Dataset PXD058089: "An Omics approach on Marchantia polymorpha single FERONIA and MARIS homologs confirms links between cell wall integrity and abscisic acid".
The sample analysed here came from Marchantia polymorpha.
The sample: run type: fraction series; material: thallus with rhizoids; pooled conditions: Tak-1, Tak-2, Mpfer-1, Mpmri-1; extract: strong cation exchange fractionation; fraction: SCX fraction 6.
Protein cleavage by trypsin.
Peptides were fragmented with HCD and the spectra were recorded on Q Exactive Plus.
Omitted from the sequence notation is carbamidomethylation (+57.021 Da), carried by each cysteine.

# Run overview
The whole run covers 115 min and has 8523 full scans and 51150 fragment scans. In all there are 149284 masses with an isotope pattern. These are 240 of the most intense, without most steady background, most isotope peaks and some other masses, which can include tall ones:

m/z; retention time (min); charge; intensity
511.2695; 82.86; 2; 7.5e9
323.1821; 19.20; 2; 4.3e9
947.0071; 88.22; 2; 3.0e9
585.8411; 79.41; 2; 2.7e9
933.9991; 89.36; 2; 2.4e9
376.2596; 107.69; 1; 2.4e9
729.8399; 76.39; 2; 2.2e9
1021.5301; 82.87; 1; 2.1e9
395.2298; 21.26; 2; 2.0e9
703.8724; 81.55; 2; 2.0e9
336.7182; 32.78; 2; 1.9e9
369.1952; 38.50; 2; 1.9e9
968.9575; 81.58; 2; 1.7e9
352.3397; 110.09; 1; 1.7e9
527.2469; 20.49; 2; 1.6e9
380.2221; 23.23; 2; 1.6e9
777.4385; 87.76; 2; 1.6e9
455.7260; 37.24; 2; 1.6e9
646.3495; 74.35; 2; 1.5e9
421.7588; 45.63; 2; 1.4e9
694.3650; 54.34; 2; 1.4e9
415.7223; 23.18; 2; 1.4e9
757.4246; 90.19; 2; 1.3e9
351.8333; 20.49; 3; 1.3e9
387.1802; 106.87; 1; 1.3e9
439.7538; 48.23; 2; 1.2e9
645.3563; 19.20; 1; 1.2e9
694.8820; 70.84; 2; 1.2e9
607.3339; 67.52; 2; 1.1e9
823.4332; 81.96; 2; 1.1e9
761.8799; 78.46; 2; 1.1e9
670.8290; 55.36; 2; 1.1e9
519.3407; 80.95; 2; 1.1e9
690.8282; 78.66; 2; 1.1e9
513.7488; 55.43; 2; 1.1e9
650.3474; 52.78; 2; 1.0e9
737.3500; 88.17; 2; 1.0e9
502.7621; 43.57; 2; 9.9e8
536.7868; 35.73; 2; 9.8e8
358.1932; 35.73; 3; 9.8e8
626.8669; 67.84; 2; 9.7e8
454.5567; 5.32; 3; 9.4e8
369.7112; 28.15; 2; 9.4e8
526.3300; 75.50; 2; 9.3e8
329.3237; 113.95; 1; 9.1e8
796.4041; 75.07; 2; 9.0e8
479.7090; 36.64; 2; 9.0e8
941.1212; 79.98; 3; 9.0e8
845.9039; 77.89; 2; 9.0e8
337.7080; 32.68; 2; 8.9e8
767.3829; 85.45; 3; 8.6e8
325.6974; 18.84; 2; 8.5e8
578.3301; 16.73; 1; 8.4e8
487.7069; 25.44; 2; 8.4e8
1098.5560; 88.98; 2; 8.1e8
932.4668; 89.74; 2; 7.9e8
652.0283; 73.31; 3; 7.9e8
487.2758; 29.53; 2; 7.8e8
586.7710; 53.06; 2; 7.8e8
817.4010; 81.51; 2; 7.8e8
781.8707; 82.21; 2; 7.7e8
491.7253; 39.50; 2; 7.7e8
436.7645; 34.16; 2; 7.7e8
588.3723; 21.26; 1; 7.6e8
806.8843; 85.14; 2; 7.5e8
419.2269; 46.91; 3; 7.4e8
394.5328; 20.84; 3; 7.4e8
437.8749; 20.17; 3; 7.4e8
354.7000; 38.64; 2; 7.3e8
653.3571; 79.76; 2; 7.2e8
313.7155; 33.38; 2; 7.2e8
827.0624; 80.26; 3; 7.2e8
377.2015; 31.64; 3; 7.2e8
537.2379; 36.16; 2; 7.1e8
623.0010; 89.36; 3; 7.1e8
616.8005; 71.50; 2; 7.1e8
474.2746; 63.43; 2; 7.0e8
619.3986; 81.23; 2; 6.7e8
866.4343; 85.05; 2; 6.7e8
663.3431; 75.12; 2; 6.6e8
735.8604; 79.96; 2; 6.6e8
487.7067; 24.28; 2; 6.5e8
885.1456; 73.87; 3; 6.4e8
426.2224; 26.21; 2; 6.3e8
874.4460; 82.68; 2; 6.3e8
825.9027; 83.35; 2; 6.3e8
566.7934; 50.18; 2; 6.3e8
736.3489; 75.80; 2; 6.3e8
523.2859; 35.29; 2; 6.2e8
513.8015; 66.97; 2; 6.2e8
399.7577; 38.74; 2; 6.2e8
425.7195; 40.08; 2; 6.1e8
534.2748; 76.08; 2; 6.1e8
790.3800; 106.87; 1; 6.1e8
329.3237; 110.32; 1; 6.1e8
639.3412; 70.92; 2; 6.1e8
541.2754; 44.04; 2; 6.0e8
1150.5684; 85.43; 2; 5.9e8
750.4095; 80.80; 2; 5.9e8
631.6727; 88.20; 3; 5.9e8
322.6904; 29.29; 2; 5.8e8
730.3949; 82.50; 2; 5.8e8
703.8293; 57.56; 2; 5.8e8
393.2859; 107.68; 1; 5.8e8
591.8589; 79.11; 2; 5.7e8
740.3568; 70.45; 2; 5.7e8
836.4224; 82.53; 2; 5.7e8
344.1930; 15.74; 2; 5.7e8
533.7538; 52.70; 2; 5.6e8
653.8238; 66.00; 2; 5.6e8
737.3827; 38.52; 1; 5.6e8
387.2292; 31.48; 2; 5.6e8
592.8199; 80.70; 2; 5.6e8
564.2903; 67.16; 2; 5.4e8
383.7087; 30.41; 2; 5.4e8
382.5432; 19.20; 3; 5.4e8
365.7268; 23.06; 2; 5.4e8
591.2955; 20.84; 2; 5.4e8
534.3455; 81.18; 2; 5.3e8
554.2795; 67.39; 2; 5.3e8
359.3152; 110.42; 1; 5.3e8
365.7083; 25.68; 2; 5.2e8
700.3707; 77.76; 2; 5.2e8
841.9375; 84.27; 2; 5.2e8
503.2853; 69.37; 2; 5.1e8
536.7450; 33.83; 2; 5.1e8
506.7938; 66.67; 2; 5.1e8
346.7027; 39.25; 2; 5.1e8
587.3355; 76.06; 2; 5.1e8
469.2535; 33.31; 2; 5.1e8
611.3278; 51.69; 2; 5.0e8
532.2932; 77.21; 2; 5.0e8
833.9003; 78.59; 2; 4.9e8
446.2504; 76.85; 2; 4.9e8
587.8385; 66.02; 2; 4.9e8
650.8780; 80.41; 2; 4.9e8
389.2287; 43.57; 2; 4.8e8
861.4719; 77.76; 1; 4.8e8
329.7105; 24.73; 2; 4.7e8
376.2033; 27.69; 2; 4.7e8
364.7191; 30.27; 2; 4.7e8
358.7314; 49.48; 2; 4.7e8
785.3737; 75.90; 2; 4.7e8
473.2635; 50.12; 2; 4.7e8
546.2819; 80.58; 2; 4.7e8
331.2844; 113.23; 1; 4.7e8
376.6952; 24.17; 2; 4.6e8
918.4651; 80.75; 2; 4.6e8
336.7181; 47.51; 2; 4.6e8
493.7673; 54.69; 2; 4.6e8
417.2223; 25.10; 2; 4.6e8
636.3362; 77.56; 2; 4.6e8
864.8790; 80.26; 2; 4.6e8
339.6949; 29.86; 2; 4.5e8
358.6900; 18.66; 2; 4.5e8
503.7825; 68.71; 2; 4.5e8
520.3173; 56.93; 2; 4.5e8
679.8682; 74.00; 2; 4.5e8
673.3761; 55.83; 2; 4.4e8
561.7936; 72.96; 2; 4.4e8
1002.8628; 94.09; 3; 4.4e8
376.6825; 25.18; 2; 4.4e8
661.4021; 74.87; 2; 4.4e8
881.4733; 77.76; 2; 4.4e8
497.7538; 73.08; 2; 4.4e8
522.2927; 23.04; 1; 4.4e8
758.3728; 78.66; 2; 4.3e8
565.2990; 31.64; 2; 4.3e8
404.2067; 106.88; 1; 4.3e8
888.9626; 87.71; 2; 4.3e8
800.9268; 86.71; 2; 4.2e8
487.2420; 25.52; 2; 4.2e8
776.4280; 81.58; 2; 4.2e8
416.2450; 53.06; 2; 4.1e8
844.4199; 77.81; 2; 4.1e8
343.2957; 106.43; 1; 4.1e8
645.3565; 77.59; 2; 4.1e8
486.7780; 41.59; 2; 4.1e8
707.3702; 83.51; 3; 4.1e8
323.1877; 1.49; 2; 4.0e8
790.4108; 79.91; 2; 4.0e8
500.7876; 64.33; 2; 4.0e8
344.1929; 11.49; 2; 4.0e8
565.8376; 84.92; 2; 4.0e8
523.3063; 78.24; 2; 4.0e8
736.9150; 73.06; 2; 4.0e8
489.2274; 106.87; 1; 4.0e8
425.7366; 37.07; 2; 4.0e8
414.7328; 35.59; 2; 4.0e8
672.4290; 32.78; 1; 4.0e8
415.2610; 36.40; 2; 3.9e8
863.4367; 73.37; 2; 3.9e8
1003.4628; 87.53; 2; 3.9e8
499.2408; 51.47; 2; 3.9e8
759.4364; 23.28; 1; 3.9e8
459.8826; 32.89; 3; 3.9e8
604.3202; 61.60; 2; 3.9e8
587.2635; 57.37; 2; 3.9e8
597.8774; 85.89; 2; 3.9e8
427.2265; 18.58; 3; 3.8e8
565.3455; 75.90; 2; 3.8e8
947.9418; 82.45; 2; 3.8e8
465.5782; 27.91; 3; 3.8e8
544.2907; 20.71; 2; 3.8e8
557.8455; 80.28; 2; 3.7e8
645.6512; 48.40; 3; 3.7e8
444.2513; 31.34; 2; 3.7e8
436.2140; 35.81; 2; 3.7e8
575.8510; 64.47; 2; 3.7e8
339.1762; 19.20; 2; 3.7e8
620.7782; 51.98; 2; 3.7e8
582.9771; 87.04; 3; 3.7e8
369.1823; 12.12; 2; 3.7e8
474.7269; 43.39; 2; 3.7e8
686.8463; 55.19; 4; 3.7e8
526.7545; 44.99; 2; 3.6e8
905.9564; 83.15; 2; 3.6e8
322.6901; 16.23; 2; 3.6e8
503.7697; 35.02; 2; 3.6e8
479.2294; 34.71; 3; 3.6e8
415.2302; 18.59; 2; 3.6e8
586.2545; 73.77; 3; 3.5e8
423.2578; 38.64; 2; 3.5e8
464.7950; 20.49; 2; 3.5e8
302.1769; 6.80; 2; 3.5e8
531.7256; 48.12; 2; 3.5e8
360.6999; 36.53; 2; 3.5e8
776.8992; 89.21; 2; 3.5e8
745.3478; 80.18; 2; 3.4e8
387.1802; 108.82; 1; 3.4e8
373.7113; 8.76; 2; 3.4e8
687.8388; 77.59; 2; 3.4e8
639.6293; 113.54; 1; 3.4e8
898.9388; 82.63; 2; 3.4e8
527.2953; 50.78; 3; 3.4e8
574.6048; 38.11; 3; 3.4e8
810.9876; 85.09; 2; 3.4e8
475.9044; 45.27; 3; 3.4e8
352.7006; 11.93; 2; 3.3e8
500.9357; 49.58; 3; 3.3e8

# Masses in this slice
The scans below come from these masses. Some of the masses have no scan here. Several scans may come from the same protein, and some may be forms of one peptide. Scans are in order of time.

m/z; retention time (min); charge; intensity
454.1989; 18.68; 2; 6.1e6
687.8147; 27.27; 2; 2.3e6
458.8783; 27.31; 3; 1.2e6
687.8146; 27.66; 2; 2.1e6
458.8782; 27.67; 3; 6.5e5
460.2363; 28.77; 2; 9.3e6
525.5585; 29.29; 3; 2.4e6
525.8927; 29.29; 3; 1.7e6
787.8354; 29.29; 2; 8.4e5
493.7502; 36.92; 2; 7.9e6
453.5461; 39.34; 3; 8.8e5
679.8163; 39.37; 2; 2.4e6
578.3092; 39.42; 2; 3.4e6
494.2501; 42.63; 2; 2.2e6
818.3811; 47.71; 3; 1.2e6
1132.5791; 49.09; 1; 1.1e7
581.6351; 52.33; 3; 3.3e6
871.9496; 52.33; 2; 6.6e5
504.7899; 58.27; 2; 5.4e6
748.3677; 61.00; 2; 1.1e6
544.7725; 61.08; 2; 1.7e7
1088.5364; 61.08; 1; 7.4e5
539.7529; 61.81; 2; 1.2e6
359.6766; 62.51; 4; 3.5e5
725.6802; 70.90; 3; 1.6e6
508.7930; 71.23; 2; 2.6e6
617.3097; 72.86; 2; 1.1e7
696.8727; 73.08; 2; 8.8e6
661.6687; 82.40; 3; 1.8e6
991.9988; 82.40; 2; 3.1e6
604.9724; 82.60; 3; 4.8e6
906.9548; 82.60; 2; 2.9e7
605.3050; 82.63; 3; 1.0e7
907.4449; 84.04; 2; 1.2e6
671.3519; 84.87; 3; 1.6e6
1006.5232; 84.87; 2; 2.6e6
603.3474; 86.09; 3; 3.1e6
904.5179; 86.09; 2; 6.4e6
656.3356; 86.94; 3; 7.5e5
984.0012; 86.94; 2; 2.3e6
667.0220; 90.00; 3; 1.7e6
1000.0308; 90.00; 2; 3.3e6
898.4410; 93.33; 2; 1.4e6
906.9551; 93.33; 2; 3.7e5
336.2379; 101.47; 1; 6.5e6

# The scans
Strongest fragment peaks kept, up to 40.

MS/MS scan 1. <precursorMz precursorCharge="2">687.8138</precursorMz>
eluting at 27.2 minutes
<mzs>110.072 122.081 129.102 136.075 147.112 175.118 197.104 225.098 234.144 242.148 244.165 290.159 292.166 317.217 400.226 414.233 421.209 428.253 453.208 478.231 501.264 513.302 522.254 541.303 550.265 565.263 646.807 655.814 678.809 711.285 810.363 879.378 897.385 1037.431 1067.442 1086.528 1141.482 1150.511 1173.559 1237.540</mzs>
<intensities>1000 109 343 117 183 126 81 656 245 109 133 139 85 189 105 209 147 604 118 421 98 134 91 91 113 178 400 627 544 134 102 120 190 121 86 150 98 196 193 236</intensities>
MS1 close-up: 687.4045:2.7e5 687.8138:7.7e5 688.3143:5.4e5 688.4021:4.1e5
First choice: HSLDEEVSPM(+15.99)SK [99%]
Matched peaks: 110.072 = imm(H) | 225.098 = b2 | 655.814 = precursor-CH4SO(2+) | 678.809 = precursor-H2O(2+) | 478.231 = y4 | 129.102 = y1-H2O | 234.144 = y2 | 1237.540 = y11 | 414.233 = y4-CH4SO | 1150.511 = y10 | 1173.559 = y11-CH4SO | 897.385 = b8 | 147.112 = y1 | 565.263 = y5 | 1086.528 = y10-CH4SO | 711.285 = b6 | 1037.431 = y9 | 879.378 = b8-H2O | 453.208 = b4 | 810.363 = b7 | 1141.482 = b10 | 501.264 = y5-CH4SO | 197.104 = a2

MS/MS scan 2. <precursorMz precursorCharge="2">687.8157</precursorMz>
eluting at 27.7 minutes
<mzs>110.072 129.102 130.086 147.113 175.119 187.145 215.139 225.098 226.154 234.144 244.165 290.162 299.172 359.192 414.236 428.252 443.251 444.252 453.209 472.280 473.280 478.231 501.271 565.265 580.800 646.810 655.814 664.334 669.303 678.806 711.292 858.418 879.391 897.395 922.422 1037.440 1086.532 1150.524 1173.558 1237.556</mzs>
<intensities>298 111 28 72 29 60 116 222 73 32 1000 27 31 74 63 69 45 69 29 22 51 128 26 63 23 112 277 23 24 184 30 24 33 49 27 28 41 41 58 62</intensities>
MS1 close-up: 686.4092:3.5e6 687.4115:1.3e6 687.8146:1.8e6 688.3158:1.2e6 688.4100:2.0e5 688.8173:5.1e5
Same precursor as scan 1. Recurring here: that scan's b8, y1, y2, y4, y5, y9, y10 and y11.
First choice: HSLDEEVSPM(+15.99)SK [99%]
Matched peaks: 110.072 = imm(H) | 655.814 = precursor-CH4SO(2+) | 225.098 = b2 | 678.806 = precursor-H2O(2+) | 478.231 = y4 | 129.102 = y1-H2O | 147.113 = y1 | 414.236 = y4-CH4SO | 565.265 = y5 | 1237.556 = y11 | 1173.558 = y11-CH4SO | 897.395 = b8 | 1086.532 = y10-CH4SO | 1150.524 = y10 | 879.391 = b8-H2O | 234.144 = y2 | 711.292 = b6 | 453.209 = b4 | 130.086 = y1-NH3 | 1037.440 = y9 | 922.422 = y8 | 858.418 = y8-CH4SO | 664.334 = y6

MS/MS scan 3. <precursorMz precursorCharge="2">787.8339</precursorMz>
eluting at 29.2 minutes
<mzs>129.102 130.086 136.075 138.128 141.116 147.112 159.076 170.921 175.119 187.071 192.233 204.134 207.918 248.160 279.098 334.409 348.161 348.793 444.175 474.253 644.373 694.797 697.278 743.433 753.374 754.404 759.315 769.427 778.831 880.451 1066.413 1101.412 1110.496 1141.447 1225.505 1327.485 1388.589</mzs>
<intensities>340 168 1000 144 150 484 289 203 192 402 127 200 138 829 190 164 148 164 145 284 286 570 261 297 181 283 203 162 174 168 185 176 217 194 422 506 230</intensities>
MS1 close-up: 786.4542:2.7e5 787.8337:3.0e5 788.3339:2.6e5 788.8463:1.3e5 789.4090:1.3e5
First choice: GEYDDDSRYPETK [99%]
Matched peaks: 136.075 = imm(Y) | 248.160 = y2 | 694.797 = y11(2+) | 1327.485 = b11 | 147.112 = y1 | 1225.505 = y10 | 187.071 = b2 | 129.102 = y1-H2O | 159.076 = a2 | 474.253 = y4 | 1388.589 = y11 | 1110.496 = y9 | 759.315 = y12(2+) | 279.098 = internal YD | 1101.412 = b9 | 778.831 = precursor-H2O(2+) | 880.451 = y7 | 130.086 = y1-NH3

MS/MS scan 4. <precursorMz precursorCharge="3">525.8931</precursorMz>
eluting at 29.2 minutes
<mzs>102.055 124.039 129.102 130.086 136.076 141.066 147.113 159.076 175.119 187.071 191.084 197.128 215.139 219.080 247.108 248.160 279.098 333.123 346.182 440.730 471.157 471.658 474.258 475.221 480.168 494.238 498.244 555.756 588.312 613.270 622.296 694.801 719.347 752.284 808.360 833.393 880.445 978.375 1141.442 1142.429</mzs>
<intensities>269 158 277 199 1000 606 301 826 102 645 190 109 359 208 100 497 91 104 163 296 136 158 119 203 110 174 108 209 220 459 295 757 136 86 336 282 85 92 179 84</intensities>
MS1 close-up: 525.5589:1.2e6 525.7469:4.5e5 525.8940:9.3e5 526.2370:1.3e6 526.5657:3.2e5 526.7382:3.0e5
First choice: GEYDDDSRYPETK with an M+1 precursor [99%]
Matched peaks: 136.076 = imm(Y) | 159.076 = a2 | 694.801 = y11(2+) | 187.071 = b2 | 248.160 = y2 | 613.270 = y10(2+) | 147.113 = y1 | 440.730 = y7(2+) | 129.102 = y1-H2O | 102.055 = imm(E) | 555.756 = y9(2+) | 130.086 = y1-NH3 | 474.258 = y4 | 498.244 = y8(2+) | 279.098 = internal YD | 880.445 = y7

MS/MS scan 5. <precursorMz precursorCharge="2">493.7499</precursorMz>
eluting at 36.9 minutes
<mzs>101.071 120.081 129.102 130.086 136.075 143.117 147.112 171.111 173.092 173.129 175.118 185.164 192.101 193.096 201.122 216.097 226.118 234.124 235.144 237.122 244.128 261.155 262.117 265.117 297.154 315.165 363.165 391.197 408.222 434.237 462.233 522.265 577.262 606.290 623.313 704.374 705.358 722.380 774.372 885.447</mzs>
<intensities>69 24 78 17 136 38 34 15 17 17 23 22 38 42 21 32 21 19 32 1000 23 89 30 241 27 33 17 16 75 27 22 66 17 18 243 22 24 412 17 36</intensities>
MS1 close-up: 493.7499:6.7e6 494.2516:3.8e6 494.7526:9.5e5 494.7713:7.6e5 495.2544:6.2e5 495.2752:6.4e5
First choice: TYVTNFNK [99%]
Matched peaks: 237.122 = a2 | 722.380 = y6 | 623.313 = y5 | 265.117 = b2 | 136.075 = imm(Y) | 261.155 = y2 | 129.102 = y1-H2O | 408.222 = y3 | 522.265 = y4 | 885.447 = y7 | 147.112 = y1 | 315.165 = internal VTN | 216.097 = internal TN | 262.117 = internal NF | 297.154 = internal VTN-H2O | 705.358 = y6-NH3 | 120.081 = imm(F) | 244.128 = y2-NH3 | 462.233 = internal VTNF | 704.374 = y6-H2O | 201.122 = internal VT | 234.124 = internal NF-CO | 606.290 = y5-NH3 | 363.165 = internal TNF | 173.129 = internal VT-CO | 130.086 = y1-NH3 | 391.197 = y3-NH3

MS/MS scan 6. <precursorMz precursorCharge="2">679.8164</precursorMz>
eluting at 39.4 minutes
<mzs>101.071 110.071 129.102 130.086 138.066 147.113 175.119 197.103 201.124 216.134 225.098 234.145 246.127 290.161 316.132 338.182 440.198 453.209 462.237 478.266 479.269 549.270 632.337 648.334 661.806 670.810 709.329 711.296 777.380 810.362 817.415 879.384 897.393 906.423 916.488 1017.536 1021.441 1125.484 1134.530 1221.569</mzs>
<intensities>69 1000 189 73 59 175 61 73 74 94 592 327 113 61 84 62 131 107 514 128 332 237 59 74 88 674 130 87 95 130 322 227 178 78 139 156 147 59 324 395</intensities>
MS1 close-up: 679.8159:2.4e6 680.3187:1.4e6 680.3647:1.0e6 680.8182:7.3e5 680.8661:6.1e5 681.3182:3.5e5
Relative to scan 1, the neutral mass is about 15.99 Da lighter. Shared peaks include that scan's b2, b4, b6, b7, b8, y1 and y2. Shifted by that mass: scan 1's b10 to 1125.484, y4 to 462.237, y5 to 549.270, y9 to 1021.441, y10 to 1134.530.
First choice: HSLDEEVSPMSK [99%]
Matched peaks: 110.071 = imm(H) | 670.810 = precursor-H2O(2+) | 225.098 = b2 | 462.237 = y4 | 1221.569 = y11 | 234.145 = y2 | 1134.530 = y10 | 549.270 = y5 | 879.384 = b8-H2O | 129.102 = y1-H2O | 897.393 = b8 | 147.113 = y1 | 1021.441 = y9 | 440.198 = b8-H2O(2+) | 810.362 = b7 | 453.209 = b4 | 777.380 = y7 | 216.134 = y2-H2O | 711.296 = b6 | 316.132 = internal SPM | 906.423 = y8 | 201.124 = internal SL | 648.334 = y6 | 130.086 = y1-NH3 | 197.103 = a2 | 338.182 = b3 | 1125.484 = b10
Likely also present: LTQTVGQTEGGLR (2+), giving 175.119 = y1 | 632.337 = y6 | 817.415 = y8 | 916.488 = y9 | 1017.536 = y10

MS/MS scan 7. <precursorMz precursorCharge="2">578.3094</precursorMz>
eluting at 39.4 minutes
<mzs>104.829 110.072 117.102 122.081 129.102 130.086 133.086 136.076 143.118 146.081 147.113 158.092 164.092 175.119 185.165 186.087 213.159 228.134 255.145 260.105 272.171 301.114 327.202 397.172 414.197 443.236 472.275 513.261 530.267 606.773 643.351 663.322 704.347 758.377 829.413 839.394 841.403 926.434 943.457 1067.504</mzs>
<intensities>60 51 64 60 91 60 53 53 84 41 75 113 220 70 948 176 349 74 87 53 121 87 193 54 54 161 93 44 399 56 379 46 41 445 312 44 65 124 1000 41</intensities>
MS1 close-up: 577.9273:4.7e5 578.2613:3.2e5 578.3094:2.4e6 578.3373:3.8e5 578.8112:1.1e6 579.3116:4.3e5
First choice: VINADLSGNPR [99%]
Matched peaks: 943.457 = y9 | 185.165 = a2 | 758.377 = y7 | 530.267 = y5 | 643.351 = y6 | 213.159 = b2 | 829.413 = y8 | 327.202 = b3 | 186.087 = internal NA | 443.236 = y4 | 926.434 = y9-NH3 | 272.171 = y2 | 158.092 = y1-NH3 | 301.114 = internal NAD | 255.145 = y2-NH3 | 228.134 = internal IN | 175.119 = y1 | 414.197 = internal INAD | 513.261 = b5

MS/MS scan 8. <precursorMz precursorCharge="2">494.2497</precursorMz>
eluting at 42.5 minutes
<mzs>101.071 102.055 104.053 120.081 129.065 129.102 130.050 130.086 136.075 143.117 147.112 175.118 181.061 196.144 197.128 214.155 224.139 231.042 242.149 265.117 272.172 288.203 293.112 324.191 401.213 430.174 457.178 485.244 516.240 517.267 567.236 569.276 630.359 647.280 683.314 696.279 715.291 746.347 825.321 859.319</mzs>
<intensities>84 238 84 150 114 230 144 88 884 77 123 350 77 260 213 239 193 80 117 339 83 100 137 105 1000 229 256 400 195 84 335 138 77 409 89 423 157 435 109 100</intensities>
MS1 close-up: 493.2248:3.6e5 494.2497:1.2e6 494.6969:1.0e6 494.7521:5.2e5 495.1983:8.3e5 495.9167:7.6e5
First choice: QLVMDPER [99%]
Matched peaks: 401.213 = y3 | 746.347 = y6 | 647.280 = y5 | 485.244 = precursor-H2O(2+) | 175.118 = y1 | 214.155 = a2 | 102.055 = imm(E) | 516.240 = y4 | 224.139 = b2-H2O | 569.276 = b5-H2O | 242.149 = b2 | 324.191 = b3-NH3 | 101.071 = a1 | 104.053 = imm(M)

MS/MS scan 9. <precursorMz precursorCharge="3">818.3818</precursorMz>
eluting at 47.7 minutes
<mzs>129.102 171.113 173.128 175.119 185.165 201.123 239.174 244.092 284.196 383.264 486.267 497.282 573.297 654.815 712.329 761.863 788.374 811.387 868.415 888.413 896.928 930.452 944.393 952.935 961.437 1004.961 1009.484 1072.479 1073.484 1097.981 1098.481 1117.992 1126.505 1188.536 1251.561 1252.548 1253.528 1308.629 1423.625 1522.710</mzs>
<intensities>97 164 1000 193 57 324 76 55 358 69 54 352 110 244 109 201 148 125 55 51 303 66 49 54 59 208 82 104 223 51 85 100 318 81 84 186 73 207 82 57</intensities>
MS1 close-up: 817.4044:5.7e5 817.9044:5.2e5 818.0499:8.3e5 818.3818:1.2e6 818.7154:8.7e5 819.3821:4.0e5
First choice: TVGGESEGNVVDGPHSNGSVSPVDR with an M+1 precursor [99%]
Matched peaks: 173.128 = a2 | 201.123 = b2 | 1126.505 = y23(2+) | 896.928 = y18(2+) | 654.815 = y13(2+) | 1073.484 = b23-NH3(2+) | 1004.961 = y20(2+) | 1308.629 = y13 | 761.863 = y15(2+) | 175.119 = y1 | 811.387 = y16(2+) | 573.297 = y5 | 712.329 = y14(2+) | 1117.992 = y23-NH3(2+) | 1098.481 = y22(2+) M+1 | 930.452 = y9 | 961.437 = y19(2+) | 1522.710 = y15 | 244.092 = internal GGE | 868.415 = y17(2+) | 486.267 = y4 | 952.935 = y19-NH3(2+) | 888.413 = y18-NH3(2+) | 1097.981 = y22(2+)

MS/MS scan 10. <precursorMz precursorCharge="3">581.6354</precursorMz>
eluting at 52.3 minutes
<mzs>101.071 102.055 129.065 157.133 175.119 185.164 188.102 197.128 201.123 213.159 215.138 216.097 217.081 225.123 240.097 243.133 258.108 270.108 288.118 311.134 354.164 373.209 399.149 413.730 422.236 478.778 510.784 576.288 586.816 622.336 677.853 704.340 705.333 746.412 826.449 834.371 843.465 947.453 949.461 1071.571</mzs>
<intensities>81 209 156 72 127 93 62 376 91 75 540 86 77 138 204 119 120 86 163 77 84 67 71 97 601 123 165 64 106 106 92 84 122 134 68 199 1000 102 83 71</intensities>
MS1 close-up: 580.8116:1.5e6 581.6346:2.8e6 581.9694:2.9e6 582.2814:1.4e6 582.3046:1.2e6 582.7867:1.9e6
First choice: EIEQATDIPSQDLKR [99%]
Matched peaks: 843.465 = y7 | 422.236 = y7(2+) | 215.138 = a2 | 102.055 = a1 | 240.097 = internal EQ-H2O | 288.118 = internal ATD | 225.123 = b2-H2O | 746.412 = y6 | 175.119 = y1 | 478.778 = y8(2+) | 258.108 = internal EQ | 243.133 = b2 | 622.336 = y11(2+) | 586.816 = y10(2+) | 677.853 = y12-NH3(2+) | 216.097 = internal SQ | 270.108 = internal ATD-H2O | 354.164 = b3-H2O | 101.071 = imm(Q) | 217.081 = internal TD | 1071.571 = y9 | 188.102 = internal SQ-CO

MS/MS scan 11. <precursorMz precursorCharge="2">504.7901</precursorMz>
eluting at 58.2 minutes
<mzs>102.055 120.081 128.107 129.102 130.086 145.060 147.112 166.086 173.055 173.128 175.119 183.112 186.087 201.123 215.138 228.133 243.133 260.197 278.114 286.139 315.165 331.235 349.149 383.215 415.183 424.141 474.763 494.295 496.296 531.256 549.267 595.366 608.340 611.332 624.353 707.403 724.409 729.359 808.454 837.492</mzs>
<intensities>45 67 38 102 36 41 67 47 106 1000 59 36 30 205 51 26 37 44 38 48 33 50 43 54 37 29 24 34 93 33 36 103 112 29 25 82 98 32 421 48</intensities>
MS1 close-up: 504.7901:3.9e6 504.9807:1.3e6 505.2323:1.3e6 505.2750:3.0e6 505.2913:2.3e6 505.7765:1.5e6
First choice: SITVNYALK [99%]
Matched peaks: 173.128 = a2 | 808.454 = y7 | 201.123 = b2 | 608.340 = y5 | 129.102 = y1-H2O | 707.403 = y6 | 147.112 = y1 | 215.138 = internal IT | 331.235 = y3 | 260.197 = y2 | 349.149 = internal NYA | 278.114 = internal NY | 130.086 = y1-NH3 | 183.112 = b2-H2O | 494.295 = y4 | 315.165 = internal TVN

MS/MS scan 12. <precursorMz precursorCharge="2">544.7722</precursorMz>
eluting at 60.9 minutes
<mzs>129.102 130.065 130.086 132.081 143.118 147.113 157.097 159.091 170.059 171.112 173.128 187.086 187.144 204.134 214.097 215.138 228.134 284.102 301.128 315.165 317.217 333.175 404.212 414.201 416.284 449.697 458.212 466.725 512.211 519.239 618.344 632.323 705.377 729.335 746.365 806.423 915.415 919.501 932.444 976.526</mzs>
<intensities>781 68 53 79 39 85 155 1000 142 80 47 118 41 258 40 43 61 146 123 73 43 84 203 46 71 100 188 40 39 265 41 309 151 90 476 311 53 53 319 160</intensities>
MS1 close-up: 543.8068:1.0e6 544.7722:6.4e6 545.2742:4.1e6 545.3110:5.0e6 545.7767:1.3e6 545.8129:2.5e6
First choice: GVWNLDAEGK [99%]
Matched peaks: 159.091 = imm(W) | 129.102 = a2 | 746.365 = y7 | 932.444 = y8 | 632.323 = y6 | 519.239 = y5 | 204.134 = y2 | 404.212 = y4 | 458.212 = y8-NH3(2+) | 157.097 = b2 | 301.128 = internal WN | 729.335 = y7-NH3 | 147.113 = y1 | 333.175 = y3 | 315.165 = y3-H2O | 228.134 = internal NL | 130.086 = y1-NH3 | 915.415 = y8-NH3 | 466.725 = y8(2+)
Likely also present: LGITSSDVGIK (2+), giving 171.112 = b2 | 317.217 = y3 | 416.284 = y4 | 618.344 = y6 | 705.377 = y7 | 806.423 = y8 | 919.501 = y9 | 976.526 = y10

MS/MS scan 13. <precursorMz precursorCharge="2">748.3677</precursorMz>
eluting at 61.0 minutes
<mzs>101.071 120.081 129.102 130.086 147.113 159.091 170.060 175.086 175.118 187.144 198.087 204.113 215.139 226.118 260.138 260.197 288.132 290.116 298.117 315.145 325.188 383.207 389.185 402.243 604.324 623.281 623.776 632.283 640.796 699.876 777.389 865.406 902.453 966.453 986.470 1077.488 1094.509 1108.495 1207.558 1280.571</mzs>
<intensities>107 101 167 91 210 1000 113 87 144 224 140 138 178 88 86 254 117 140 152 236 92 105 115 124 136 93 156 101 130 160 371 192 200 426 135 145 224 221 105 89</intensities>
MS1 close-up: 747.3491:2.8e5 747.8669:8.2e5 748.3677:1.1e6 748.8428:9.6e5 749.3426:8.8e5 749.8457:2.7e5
First choice: LTWQTNM(+15.99)GTADLK with an M+1 precursor [99%]
Matched peaks: 159.091 = imm(W) | 966.453 = y9 | 260.197 = y2 | 315.145 = internal WQ | 187.144 = a2 | 1094.509 = y10 | 147.113 = y1 | 902.453 = y9-CH4SO | 865.406 = y8 | 215.139 = b2 | 129.102 = y1-H2O | 1077.488 = y10-NH3 | 604.324 = y6 | 640.796 = y11(2+) | 288.132 = internal TW | 101.071 = imm(Q) | 383.207 = b3-H2O | 632.283 = y11-NH3(2+) | 130.086 = y1-NH3 | 1280.571 = y11 | 260.138 = internal TW-CO

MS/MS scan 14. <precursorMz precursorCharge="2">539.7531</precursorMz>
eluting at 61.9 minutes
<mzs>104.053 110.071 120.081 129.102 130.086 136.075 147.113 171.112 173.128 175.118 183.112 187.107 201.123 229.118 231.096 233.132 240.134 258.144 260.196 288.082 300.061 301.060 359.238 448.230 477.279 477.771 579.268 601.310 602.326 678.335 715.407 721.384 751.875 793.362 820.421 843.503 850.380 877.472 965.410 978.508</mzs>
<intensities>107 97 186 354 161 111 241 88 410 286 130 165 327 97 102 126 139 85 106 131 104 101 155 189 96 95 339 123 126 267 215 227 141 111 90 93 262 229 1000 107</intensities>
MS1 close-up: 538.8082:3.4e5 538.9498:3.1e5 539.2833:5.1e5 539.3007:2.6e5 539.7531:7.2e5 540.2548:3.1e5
First choice: LN(+0.98)GDVMWSR [99%]
Matched peaks: 965.410 = y8 | 579.268 = y4 | 201.123 = a2 | 175.118 = y1 | 678.335 = y5 | 850.380 = y7 | 448.230 = y3 | 288.082 = internal N(+0.98)GD | 793.362 = y6 | 104.053 = imm(M) | 229.118 = b2 | 258.144 = a3

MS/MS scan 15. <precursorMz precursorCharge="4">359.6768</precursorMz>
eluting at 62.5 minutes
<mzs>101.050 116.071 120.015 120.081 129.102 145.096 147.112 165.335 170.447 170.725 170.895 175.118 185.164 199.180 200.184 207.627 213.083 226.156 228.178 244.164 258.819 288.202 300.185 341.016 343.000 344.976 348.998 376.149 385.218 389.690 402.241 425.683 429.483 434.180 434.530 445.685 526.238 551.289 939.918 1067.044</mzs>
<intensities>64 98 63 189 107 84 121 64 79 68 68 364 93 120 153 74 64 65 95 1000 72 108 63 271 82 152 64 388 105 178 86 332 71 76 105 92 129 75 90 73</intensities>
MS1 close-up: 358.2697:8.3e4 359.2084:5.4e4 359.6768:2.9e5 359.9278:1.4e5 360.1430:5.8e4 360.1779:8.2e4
First choice: no confident match

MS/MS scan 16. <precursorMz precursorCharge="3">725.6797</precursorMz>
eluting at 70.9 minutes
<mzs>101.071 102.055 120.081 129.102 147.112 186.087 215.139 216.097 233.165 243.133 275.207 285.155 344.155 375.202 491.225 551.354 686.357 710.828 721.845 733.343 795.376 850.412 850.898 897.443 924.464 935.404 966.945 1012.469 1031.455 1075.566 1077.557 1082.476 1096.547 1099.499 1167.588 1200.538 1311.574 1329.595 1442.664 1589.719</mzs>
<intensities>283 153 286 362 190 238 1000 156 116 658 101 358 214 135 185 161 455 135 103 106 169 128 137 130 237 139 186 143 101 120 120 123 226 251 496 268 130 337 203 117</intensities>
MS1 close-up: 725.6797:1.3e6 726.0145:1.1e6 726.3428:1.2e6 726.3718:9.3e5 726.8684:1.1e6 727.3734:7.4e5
First choice: LESQQFIETSDCADYLKK [99%]
Matched peaks: 215.139 = a2 | 243.133 = b2 | 129.102 = y1-H2O | 1329.595 = y11 | 120.081 = imm(F) | 101.071 = imm(Q) | 1200.538 = y10 | 1099.499 = y9 | 344.155 = internal SQQ | 1442.664 = y12 | 147.112 = y1 | 966.945 = y16(2+) | 795.376 = y13(2+) | 551.354 = y4 | 216.097 = internal SQ | 102.055 = imm(E) | 1012.469 = y8 | 850.898 = y14-NH3(2+) | 897.443 = y7 | 1311.574 = y11-H2O | 850.412 = y14-H2O(2+) | 1082.476 = y9-NH3 | 1589.719 = y13 | 733.343 = b6 | 721.845 = y12(2+) | 275.207 = y2 | 1031.455 = y17(2+)
Likely also present: NAVATASIFTAEEK (2+), giving 186.087 = b2 | 285.155 = b3 | 924.464 = y8 | 1096.547 = y10 | 1167.588 = y11

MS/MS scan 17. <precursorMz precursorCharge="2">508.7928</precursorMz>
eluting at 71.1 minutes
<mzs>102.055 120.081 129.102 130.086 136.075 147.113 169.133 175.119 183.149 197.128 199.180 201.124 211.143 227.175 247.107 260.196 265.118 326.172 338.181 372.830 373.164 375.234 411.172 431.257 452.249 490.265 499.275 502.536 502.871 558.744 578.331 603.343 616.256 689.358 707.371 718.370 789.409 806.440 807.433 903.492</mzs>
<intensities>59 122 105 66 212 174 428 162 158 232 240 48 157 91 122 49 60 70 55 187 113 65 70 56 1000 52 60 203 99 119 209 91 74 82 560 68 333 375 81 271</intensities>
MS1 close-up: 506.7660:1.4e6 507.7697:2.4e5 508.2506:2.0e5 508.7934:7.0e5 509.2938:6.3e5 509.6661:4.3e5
First choice: IPVEFGNLK [99%]
Matched peaks: 452.249 = y8(2+) | 707.371 = y6 | 169.133 = internal PV-CO | 806.440 = y7 | 789.409 = y7-NH3 | 903.492 = y8 | 197.128 = internal PV | 578.331 = y5 | 147.113 = y1 | 183.149 = a2 | 211.143 = b2 | 120.081 = imm(F) | 129.102 = y1-H2O | 689.358 = y6-H2O | 326.172 = internal PVE | 130.086 = y1-NH3 | 102.055 = imm(E) | 431.257 = y4 | 260.196 = y2

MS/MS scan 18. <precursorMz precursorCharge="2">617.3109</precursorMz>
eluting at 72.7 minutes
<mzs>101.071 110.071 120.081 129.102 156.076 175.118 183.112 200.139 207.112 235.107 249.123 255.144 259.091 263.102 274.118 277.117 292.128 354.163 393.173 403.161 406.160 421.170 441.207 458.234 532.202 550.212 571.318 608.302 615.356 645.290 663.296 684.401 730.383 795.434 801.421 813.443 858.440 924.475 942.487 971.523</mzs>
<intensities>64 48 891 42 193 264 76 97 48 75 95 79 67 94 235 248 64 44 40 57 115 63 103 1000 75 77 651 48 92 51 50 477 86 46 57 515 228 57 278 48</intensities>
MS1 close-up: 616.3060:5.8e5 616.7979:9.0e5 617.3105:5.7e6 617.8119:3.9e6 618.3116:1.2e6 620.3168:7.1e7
First choice: GSFEEILPADR [99%]
Matched peaks: 458.234 = y4 | 120.081 = imm(F) | 571.318 = y5 | 813.443 = y7 | 684.401 = y6 | 942.487 = y8 | 175.118 = y1 | 277.117 = internal FE | 274.118 = b3-H2O | 406.160 = internal FEE | 441.207 = y4-NH3 | 249.123 = internal FE-CO | 550.212 = b5 | 235.107 = internal SF | 532.202 = b5-H2O | 259.091 = internal EE | 292.128 = b3 | 421.170 = b4 | 403.161 = b4-H2O | 924.475 = y8-H2O | 645.290 = b6-H2O | 663.296 = b6 | 608.302 = precursor-H2O(2+) | 207.112 = internal SF-CO | 795.434 = y7-H2O | 393.173 = a4

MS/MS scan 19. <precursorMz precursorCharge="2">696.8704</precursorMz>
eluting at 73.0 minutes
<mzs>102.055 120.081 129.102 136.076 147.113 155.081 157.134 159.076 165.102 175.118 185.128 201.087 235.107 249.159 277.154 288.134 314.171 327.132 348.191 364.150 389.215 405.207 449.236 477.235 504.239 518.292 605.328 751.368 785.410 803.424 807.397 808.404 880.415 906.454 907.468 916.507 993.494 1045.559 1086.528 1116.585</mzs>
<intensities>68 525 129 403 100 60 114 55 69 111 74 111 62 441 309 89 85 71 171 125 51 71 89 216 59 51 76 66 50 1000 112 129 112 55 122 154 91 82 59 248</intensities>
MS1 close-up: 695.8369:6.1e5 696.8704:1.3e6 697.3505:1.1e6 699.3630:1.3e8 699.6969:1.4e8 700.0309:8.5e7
First choice: LYAEIPTSLGNSK [99%]
Matched peaks: 803.424 = y8 | 249.159 = a2 | 136.076 = imm(Y) | 277.154 = b2 | 1116.585 = y11 | 477.235 = b4 | 348.191 = b3 | 916.507 = y9 | 129.102 = y1-H2O | 364.150 = internal YAE | 201.087 = internal AE | 147.113 = y1 | 449.236 = a4 | 314.171 = internal AEI | 1045.559 = b10 | 605.328 = y6 | 405.207 = y4 | 102.055 = imm(E) | 235.107 = internal YA | 518.292 = y5 | 785.410 = y8-H2O

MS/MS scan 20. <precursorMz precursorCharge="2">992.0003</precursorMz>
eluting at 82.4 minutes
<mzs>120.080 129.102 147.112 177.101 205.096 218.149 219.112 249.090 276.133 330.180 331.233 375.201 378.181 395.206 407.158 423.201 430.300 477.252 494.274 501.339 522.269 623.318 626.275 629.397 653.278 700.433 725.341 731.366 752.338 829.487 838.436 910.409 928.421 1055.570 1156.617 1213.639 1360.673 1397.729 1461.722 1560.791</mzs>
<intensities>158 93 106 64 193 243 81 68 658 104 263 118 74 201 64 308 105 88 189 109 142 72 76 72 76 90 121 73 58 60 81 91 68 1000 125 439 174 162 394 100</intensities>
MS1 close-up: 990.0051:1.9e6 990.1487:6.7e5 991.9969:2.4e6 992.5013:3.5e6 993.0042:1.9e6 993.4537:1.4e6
First choice: GFAFVTM(+15.99)GTPEEAQAVIAK [99%]
Matched peaks: 1055.570 = y10 | 276.133 = b3 | 1213.639 = y12 | 1461.722 = y14 | 423.201 = b4 | 331.233 = y3 | 218.149 = y2 | 395.206 = a4 | 205.096 = b2 | 494.274 = a5 | 1360.673 = y13 | 1397.729 = y14-CH4SO | 120.080 = imm(F) | 522.269 = b5 | 1156.617 = y11 | 501.339 = y5 | 147.112 = y1 | 430.300 = y4 | 1560.791 = y15 | 129.102 = y1-H2O | 910.409 = b9-H2O | 700.433 = y7 | 219.112 = internal FA | 626.275 = internal PEEAQA | 731.366 = y14(2+) | 629.397 = y6 | 623.318 = b6 | 249.090 = internal TM(+15.99) | 928.421 = b9 | 407.158 = internal TM(+15.99)GT | 177.101 = a2 | 752.338 = b7-H2O

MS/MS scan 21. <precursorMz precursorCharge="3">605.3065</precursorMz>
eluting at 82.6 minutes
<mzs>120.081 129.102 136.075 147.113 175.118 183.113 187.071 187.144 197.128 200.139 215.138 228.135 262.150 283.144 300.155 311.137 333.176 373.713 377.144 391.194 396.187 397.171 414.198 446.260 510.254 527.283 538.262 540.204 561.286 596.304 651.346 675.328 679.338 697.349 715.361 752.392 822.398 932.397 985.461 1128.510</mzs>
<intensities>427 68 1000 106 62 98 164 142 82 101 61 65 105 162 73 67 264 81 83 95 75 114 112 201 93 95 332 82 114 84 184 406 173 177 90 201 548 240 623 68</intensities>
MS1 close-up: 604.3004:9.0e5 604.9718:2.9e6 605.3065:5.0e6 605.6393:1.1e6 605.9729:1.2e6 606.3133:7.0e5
First choice: QVGEISTIYFNDIGEK with an M+1 precursor [99%]
Matched peaks: 136.075 = imm(Y) | 985.461 = y8 | 822.398 = y7 | 120.081 = imm(F) | 675.328 = y6 | 538.262 = internal IYFN | 333.176 = y3 | 446.260 = y4 | 697.349 = b7-H2O | 187.071 = internal GE | 283.144 = internal YF-CO | 187.144 = internal TI-CO | 397.171 = b4-NH3 | 561.286 = y5 | 414.198 = b4 | 147.113 = y1 | 200.139 = a2 | 527.283 = b5 | 510.254 = b5-NH3 | 715.361 = b7 | 596.304 = b6-H2O | 377.144 = internal FND | 197.128 = internal TI-H2O | 396.187 = b4-H2O | 300.155 = internal GEI | 129.102 = y1-H2O | 311.137 = internal YF | 228.135 = b2 | 215.138 = internal TI

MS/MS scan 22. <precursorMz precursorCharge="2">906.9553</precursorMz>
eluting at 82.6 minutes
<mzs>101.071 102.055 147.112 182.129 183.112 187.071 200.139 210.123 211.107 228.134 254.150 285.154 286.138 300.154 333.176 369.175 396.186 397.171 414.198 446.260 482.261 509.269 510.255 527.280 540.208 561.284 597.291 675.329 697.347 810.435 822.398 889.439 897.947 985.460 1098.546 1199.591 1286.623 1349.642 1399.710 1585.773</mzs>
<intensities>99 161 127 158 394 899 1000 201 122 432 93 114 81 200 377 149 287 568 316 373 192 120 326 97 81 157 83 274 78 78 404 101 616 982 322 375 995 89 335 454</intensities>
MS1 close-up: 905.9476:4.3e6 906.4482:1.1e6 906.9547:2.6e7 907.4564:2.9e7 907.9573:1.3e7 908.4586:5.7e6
First choice: QVGEISTIYFNDIGEK [99%]
Matched peaks: 200.139 = a2 | 1286.623 = y11 | 985.460 = y8 | 187.071 = internal GE | 897.947 = precursor-H2O(2+) | 397.171 = b4-NH3 | 1585.773 = y14 | 228.134 = b2 | 822.398 = y7 | 333.176 = y3 | 1199.591 = y10 | 446.260 = y4 | 1399.710 = y12 | 510.255 = b5-NH3 | 1098.546 = y9 | 414.198 = b4 | 396.186 = b4-H2O | 675.329 = y6 | 210.123 = b2-H2O | 300.154 = internal GEI | 102.055 = imm(E) | 561.284 = y5 | 147.112 = y1 | 211.107 = b2-NH3 | 509.269 = b5-H2O | 285.154 = b3 | 101.071 = a1 | 527.280 = b5 | 1349.642 = b12-H2O | 597.291 = b6-NH3 | 286.138 = internal VGE | 540.208 = internal YFND | 697.347 = b7-H2O | 810.435 = b8-H2O

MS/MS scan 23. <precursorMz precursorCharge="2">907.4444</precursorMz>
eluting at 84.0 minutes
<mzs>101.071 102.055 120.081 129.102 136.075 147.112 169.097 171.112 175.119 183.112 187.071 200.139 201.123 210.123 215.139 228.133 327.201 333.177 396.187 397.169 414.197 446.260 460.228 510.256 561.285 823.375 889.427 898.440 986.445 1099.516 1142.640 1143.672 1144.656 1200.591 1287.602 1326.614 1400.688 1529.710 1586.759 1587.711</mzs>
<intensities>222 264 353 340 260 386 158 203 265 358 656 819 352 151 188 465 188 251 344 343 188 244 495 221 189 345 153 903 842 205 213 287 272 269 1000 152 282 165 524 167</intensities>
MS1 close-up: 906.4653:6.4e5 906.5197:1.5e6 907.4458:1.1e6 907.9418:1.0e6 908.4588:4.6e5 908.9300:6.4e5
Relative to scan 22, this peptide measures about 0.98 Da heavier. The peaks in common include that scan's b2, b4, y1, y3, y4 and y5. Moved by the same mass: that scan's y7 to 823.375, y8 to 986.445, y9 to 1099.516, y10 to 1200.591, y11 to 1287.602.
First choice: QVGEISTIYFN(+0.98)DIGEK [98%]
Matched peaks: 1287.602 = y11 | 898.440 = precursor-H2O(2+) | 986.445 = y8 | 200.139 = a2 | 187.071 = internal GE | 1586.759 = y14 | 228.133 = b2 | 147.112 = y1 | 183.112 = internal IS-H2O | 120.081 = imm(F) | 201.123 = internal IS | 823.375 = y7 | 396.187 = b4-H2O | 397.169 = b4-NH3 | 129.102 = y1-H2O | 1400.688 = y12 | 1200.591 = y10 | 102.055 = imm(E) | 136.075 = imm(Y) | 333.177 = y3 | 446.260 = y4 | 101.071 = a1 | 510.256 = b5-NH3 | 1099.516 = y9 | 171.112 = internal IG | 561.285 = y5 | 215.139 = internal TI | 414.197 = b4 | 1529.710 = y13 | 210.123 = b2-H2O

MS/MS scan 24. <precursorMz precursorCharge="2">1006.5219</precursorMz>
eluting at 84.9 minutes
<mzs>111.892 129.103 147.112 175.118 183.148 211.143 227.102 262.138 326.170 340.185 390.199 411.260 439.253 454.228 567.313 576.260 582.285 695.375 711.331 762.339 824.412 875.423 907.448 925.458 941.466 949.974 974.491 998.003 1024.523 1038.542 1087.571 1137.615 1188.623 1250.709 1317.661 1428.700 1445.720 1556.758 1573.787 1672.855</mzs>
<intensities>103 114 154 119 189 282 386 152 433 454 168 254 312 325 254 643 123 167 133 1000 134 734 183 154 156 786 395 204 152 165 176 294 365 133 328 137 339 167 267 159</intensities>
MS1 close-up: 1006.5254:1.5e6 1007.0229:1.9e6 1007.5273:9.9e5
First choice: IPEVQQETLVIWGEQDK [99%]
Matched peaks: 762.339 = y6 | 949.974 = y16(2+) | 875.423 = y7 | 576.260 = y5 | 340.185 = b3 | 326.170 = internal PEV | 974.491 = y8 | 227.102 = internal PE | 1188.623 = y10 | 1445.720 = y12 | 1317.661 = y11 | 454.228 = internal PEVQ | 439.253 = b4 | 1137.615 = b10 | 211.143 = b2 | 1573.787 = y13 | 411.260 = a4 | 567.313 = b5 | 998.003 = precursor-NH3(2+) | 183.148 = a2 | 907.448 = b8-H2O | 1087.571 = y9 | 390.199 = y3 | 1556.758 = y13-NH3 | 695.375 = b6 | 1038.542 = b9 | 1672.855 = y14 | 941.466 = y16-NH3(2+) | 925.458 = b8 | 147.112 = y1 | 262.138 = y2 | 1428.700 = y12-NH3 | 824.412 = b7 | 711.331 = internal PEVQQE | 582.285 = internal PEVQQ | 129.103 = y1-H2O

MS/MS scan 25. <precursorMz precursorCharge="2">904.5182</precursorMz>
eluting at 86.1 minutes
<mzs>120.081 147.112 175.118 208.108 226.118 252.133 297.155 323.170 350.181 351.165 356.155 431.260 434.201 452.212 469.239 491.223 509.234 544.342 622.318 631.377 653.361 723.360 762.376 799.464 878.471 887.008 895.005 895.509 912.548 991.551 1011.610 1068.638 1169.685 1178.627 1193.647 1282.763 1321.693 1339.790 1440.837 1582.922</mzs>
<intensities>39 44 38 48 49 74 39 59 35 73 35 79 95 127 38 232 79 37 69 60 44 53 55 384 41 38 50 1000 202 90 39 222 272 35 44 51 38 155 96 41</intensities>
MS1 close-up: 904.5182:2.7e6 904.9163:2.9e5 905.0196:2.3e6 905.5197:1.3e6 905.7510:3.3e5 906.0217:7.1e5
First choice: QPAATGLTGVLPASLGNLK [99%]
Matched peaks: 895.509 = precursor-H2O(2+) | 799.464 = y8 | 1169.685 = y12 | 1068.638 = y11 | 912.548 = y9 | 1339.790 = y14 | 452.212 = b5-NH3 | 1440.837 = y15 | 991.551 = b11-H2O | 509.234 = b6-NH3 | 431.260 = y4 | 351.165 = b4-NH3 | 622.318 = b7-NH3 | 631.377 = y6 | 723.360 = b8-NH3 | 1282.763 = y13 | 226.118 = b2 | 208.108 = b2-H2O | 147.112 = y1 | 1582.922 = y17 | 878.471 = b10-H2O | 1011.610 = y10 | 297.155 = b3 | 469.239 = b5 | 544.342 = y5 | 350.181 = b4-H2O

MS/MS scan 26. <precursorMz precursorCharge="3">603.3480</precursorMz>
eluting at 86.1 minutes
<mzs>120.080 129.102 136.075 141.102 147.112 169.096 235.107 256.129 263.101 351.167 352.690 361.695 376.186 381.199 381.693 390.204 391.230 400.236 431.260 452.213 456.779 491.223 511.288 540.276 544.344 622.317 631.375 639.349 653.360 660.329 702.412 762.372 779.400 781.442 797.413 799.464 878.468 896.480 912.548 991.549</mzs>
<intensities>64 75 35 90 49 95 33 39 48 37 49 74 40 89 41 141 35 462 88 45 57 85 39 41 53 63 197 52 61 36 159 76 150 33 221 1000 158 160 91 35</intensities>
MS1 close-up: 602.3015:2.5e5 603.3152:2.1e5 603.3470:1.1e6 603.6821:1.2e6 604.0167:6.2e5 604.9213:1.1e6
The same neutral mass as scan 25, in a different charge state and at about the same time. Shared peaks include that scan's y1, y4, y5, y6, y8 and y9.
First choice: QPAATGLTGVLPASLGNLK [99%]
Matched peaks: 799.464 = y8 | 400.236 = y8(2+) | 797.413 = b9 | 631.375 = y6 | 896.480 = b10 | 702.412 = y7 | 878.468 = b10-H2O | 779.400 = b9-H2O | 169.096 = internal PA | 912.548 = y9 | 141.102 = internal PA-CO | 431.260 = y4 | 129.102 = y1-H2O | 622.317 = b7-NH3 | 456.779 = y9(2+) | 544.344 = y5 | 639.349 = b7 | 147.112 = y1 | 452.213 = b5-NH3 | 540.276 = internal PASLGN | 256.129 = internal PAS | 511.288 = internal PAATGL | 351.167 = b4-NH3 | 391.230 = y8-H2O(2+) | 991.549 = b11-H2O

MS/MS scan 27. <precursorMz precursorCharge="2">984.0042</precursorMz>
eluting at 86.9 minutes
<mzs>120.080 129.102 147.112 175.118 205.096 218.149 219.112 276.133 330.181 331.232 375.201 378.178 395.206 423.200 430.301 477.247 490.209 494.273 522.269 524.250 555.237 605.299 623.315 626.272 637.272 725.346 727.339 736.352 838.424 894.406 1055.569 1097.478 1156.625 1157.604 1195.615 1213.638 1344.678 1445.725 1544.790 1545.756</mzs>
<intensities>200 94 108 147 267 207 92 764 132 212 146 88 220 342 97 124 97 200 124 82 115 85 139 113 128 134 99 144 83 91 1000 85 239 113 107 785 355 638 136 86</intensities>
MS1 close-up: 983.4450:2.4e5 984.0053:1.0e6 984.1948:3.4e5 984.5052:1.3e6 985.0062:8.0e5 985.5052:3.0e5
Relative to scan 20, this peptide measures about 15.99 Da lighter. Recurring here: scan 20's b6, y1, y2, y3, y4, y10, y11 and y12. Shifted by that mass: that scan's y13 to 1344.678, y14 to 1445.725, y15 to 1544.790.
First choice: GFAFVTMGTPEEAQAVIAK [99%]
Matched peaks: 1055.569 = y10 | 1213.638 = y12 | 276.133 = b3 | 1445.725 = y14 | 1344.678 = y13 | 423.200 = b4 | 205.096 = b2 | 1156.625 = y11 | 395.206 = a4 | 331.232 = y3 | 218.149 = y2 | 120.080 = imm(F) | 494.273 = a5 | 736.352 = b7-H2O | 623.315 = b6 | 1544.790 = y15 | 522.269 = b5 | 555.237 = internal PEEAQ | 626.272 = internal PEEAQA | 147.112 = y1 | 430.301 = y4 | 129.102 = y1-H2O | 219.112 = internal FA | 894.406 = b9-H2O

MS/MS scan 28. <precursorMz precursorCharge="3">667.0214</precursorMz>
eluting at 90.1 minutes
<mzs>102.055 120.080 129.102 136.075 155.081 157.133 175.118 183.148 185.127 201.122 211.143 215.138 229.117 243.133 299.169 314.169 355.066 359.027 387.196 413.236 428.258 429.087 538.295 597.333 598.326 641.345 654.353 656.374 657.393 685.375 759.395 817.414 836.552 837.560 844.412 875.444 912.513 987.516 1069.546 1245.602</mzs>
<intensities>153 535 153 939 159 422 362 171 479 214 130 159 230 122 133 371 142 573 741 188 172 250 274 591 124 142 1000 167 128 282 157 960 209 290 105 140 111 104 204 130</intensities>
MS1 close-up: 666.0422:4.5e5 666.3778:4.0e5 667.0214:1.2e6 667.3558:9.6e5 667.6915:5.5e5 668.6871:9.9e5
First choice: ALEVLDLGSNGLYGPIPDR [99%]
Matched peaks: 654.353 = y6 | 817.414 = y7 | 136.075 = imm(Y) | 387.196 = y3 | 597.333 = y5 | 185.127 = b2 | 157.133 = a2 | 314.169 = b3 | 175.118 = y1 | 229.117 = internal EV | 201.122 = internal EV-CO | 1069.546 = b11 | 413.236 = b4 | 183.148 = internal PI-CO | 215.138 = internal LE-CO | 155.081 = internal GP | 102.055 = imm(E) | 641.345 = b6 | 299.169 = y5(2+) | 211.143 = internal PI | 1245.602 = y12 | 243.133 = internal LE | 987.516 = y9

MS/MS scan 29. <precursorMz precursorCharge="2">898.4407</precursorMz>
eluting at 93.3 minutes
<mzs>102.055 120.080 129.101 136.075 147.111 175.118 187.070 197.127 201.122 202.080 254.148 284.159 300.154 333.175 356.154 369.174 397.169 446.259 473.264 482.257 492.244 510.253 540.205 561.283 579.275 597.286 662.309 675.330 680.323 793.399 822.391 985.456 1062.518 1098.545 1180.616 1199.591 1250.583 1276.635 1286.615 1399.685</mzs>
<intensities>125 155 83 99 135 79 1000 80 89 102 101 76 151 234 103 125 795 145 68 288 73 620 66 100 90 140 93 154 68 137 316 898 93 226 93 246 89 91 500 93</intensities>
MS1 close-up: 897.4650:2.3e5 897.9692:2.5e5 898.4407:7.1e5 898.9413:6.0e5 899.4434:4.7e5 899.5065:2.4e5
Against scan 22, the neutral mass is about 17.03 Da lighter. Shared peaks include that scan's y5, y6, y7, y8, y9, y10, y11 and y12. Shifted by that mass: that scan's b4 to 397.169, b5 to 510.253.
First choice: (-17.03)-QVGEISTIYFNDIGEK [99%]
Matched peaks: 187.070 = internal GE | 985.456 = y8 | 397.169 = b4 | 510.253 = b5 | 1286.615 = y11 | 822.391 = y7 | 482.257 = a5 | 1199.591 = y10 | 333.175 = y3 | 1098.545 = y9 | 120.080 = imm(F) | 675.330 = y6 | 300.154 = internal GEI | 446.259 = y4 | 597.286 = b6 | 793.399 = y14(2+) | 147.111 = y1 | 369.174 = a4 | 102.055 = imm(E) | 561.283 = y5 | 136.075 = imm(Y) | 1399.685 = y12 | 579.275 = b6-H2O | 201.122 = internal IS | 129.101 = y1-H2O | 492.244 = b5-H2O | 680.323 = b7-H2O | 540.205 = internal YFND

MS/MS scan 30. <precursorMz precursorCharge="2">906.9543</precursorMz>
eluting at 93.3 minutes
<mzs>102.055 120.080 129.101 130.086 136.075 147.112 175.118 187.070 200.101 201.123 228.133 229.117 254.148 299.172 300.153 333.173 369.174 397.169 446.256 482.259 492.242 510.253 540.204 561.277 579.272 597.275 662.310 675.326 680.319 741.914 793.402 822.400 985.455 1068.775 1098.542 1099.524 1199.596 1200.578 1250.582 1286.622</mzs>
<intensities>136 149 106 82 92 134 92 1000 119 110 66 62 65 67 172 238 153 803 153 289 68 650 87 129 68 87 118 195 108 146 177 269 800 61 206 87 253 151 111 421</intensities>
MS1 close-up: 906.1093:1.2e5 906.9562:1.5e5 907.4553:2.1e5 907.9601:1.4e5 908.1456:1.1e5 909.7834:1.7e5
Same precursor as scan 22, but 11 min later. Recurring here: that scan's y4, y5, y6, y7, y8, y9, y10 and y11.
First choice: QVGEISTIYFNDIGEK [99%]
Matched peaks: 187.070 = internal GE | 397.169 = b4-NH3 | 985.455 = y8 | 510.253 = b5-NH3 | 1286.622 = y11 | 822.400 = y7 | 1199.596 = y10 | 333.173 = y3 | 1098.542 = y9 | 675.326 = y6 | 793.402 = y14(2+) | 300.153 = internal GEI | 446.256 = y4 | 120.080 = imm(F) | 102.055 = imm(E) | 147.112 = y1 | 561.277 = y5 | 201.123 = internal IS | 129.101 = y1-H2O | 136.075 = imm(Y) | 597.275 = b6-NH3 | 540.204 = internal YFND | 130.086 = y1-NH3 | 228.133 = b2 | 229.117 = internal DI

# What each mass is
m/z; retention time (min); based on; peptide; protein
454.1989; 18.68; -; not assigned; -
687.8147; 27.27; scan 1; HSLDEEVSPM(+15.99)SK; RRM domain-containing protein (A0A176VWD4)
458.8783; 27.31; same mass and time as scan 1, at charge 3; HSLDEEVSPM(+15.99)SK; RRM domain-containing protein (A0A176VWD4)
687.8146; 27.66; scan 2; HSLDEEVSPM(+15.99)SK; RRM domain-containing protein (A0A176VWD4)
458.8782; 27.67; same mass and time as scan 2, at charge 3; HSLDEEVSPM(+15.99)SK; RRM domain-containing protein (A0A176VWD4)
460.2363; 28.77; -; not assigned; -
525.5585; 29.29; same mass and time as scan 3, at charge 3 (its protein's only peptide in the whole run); GEYDDDSRYPETK; Vacuolar protein sorting-associated protein 29 (A0A176W8D3) (rests on one peptide)
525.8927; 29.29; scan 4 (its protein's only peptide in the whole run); GEYDDDSRYPETK with an M+1 precursor; Vacuolar protein sorting-associated protein 29 (A0A176W8D3) (rests on one peptide)
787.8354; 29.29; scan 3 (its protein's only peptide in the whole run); GEYDDDSRYPETK; Vacuolar protein sorting-associated protein 29 (A0A176W8D3) (rests on one peptide)
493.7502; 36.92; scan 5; TYVTNFNK; Cullin family profile domain-containing protein (A0A176VMM1)
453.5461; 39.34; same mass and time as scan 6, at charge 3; HSLDEEVSPMSK; RRM domain-containing protein (A0A176VWD4)
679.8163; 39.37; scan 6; HSLDEEVSPMSK; RRM domain-containing protein (A0A176VWD4)
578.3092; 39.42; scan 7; VINADLSGNPR; Uncharacterized protein (A0A176W3H7)
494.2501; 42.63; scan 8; QLVMDPER; Cullin family profile domain-containing protein (A0A176VMM1)
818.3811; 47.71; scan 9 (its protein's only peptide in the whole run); TVGGESEGNVVDGPHSNGSVSPVDR with an M+1 precursor; Uncharacterized protein (A0A176VWZ8) (rests on one peptide)
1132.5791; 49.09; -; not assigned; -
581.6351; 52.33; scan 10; EIEQATDIPSQDLKR; Cullin family profile domain-containing protein (A0A176VMM1)
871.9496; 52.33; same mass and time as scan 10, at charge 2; EIEQATDIPSQDLKR; Cullin family profile domain-containing protein (A0A176VMM1)
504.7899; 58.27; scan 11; SITVNYALK; RRM domain-containing protein (A0A176VWD4)
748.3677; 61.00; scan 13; LTWQTNM(+15.99)GTADLK with an M+1 precursor; Cullin family profile domain-containing protein (A0A176VMM1)
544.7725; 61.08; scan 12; GVWNLDAEGK; Dirigent protein (A0A176WBA8)
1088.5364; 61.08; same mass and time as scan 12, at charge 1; GVWNLDAEGK; Dirigent protein (A0A176WBA8)
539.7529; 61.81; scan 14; LN(+0.98)GDVMWSR; RRM domain-containing protein (A0A176VWD4)
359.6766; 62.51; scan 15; not assigned; -
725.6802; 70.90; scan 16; LESQQFIETSDCADYLKK; Cullin family profile domain-containing protein (A0A176VMM1)
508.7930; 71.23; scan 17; IPVEFGNLK; Uncharacterized protein (A0A176W3H7)
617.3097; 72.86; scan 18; GSFEEILPADR; RRM domain-containing protein (A0A176VWD4)
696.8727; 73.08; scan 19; LYAEIPTSLGNSK; Uncharacterized protein (A0A176W3H7)
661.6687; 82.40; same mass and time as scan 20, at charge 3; GFAFVTM(+15.99)GTPEEAQAVIAK; RRM domain-containing protein (A0A176VWD4)
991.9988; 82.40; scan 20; GFAFVTM(+15.99)GTPEEAQAVIAK; RRM domain-containing protein (A0A176VWD4)
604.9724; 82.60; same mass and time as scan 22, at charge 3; QVGEISTIYFNDIGEK; Dirigent protein (A0A176WBA8)
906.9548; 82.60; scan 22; QVGEISTIYFNDIGEK; Dirigent protein (A0A176WBA8)
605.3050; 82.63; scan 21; QVGEISTIYFNDIGEK with an M+1 precursor; Dirigent protein (A0A176WBA8)
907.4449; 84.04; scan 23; QVGEISTIYFN(+0.98)DIGEK; Dirigent protein (A0A176WBA8)
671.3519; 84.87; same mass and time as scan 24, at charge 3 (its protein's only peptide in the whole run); IPEVQQETLVIWGEQDK; AB hydrolase-1 domain-containing protein (A0AAF6BZJ4) (rests on one peptide)
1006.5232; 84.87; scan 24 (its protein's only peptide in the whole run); IPEVQQETLVIWGEQDK; AB hydrolase-1 domain-containing protein (A0AAF6BZJ4) (rests on one peptide)
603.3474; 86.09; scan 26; QPAATGLTGVLPASLGNLK; Uncharacterized protein (A0A176W3H7)
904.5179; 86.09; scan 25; QPAATGLTGVLPASLGNLK; Uncharacterized protein (A0A176W3H7)
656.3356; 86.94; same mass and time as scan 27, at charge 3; GFAFVTMGTPEEAQAVIAK; RRM domain-containing protein (A0A176VWD4)
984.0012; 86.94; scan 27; GFAFVTMGTPEEAQAVIAK; RRM domain-containing protein (A0A176VWD4)
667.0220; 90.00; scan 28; ALEVLDLGSNGLYGPIPDR; Uncharacterized protein (A0A176W3H7)
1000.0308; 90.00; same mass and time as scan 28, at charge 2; ALEVLDLGSNGLYGPIPDR; Uncharacterized protein (A0A176W3H7)
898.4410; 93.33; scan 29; (-17.03)-QVGEISTIYFNDIGEK; Dirigent protein (A0A176WBA8)
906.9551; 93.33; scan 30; QVGEISTIYFNDIGEK; Dirigent protein (A0A176WBA8)
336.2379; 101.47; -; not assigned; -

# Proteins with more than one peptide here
- Scans 1, 2, 6, 11, 14, 18, 20 and 27: 5 peptides of RRM domain-containing protein (AXG93_2016s1180, A0A176VWD4). These scans cover residues 158-180 and 259-295 of its 399 residues.
- Scans 5, 8, 10, 13 and 16: 5 peptides of Cullin family profile domain-containing protein (AXG93_1175s1200, A0A176VMM1). These scans cover residues 123-130, 210-227, 318-325, 544-556 and 590-604 of its 741 residues.
- Scans 7, 17, 19, 25, 26 and 28: 5 peptides of Uncharacterized protein (AXG93_1774s1250, A0A176W3H7). These scans cover residues 273-291, 331-339, 351-382 and 510-520 of its 523 residues.
- Scans 12, 21, 22, 23, 29 and 30: 2 peptides of Dirigent protein (AXG93_4831s1480, A0A176WBA8). These scans cover residues 91-106 and 119-128 of its 248 residues.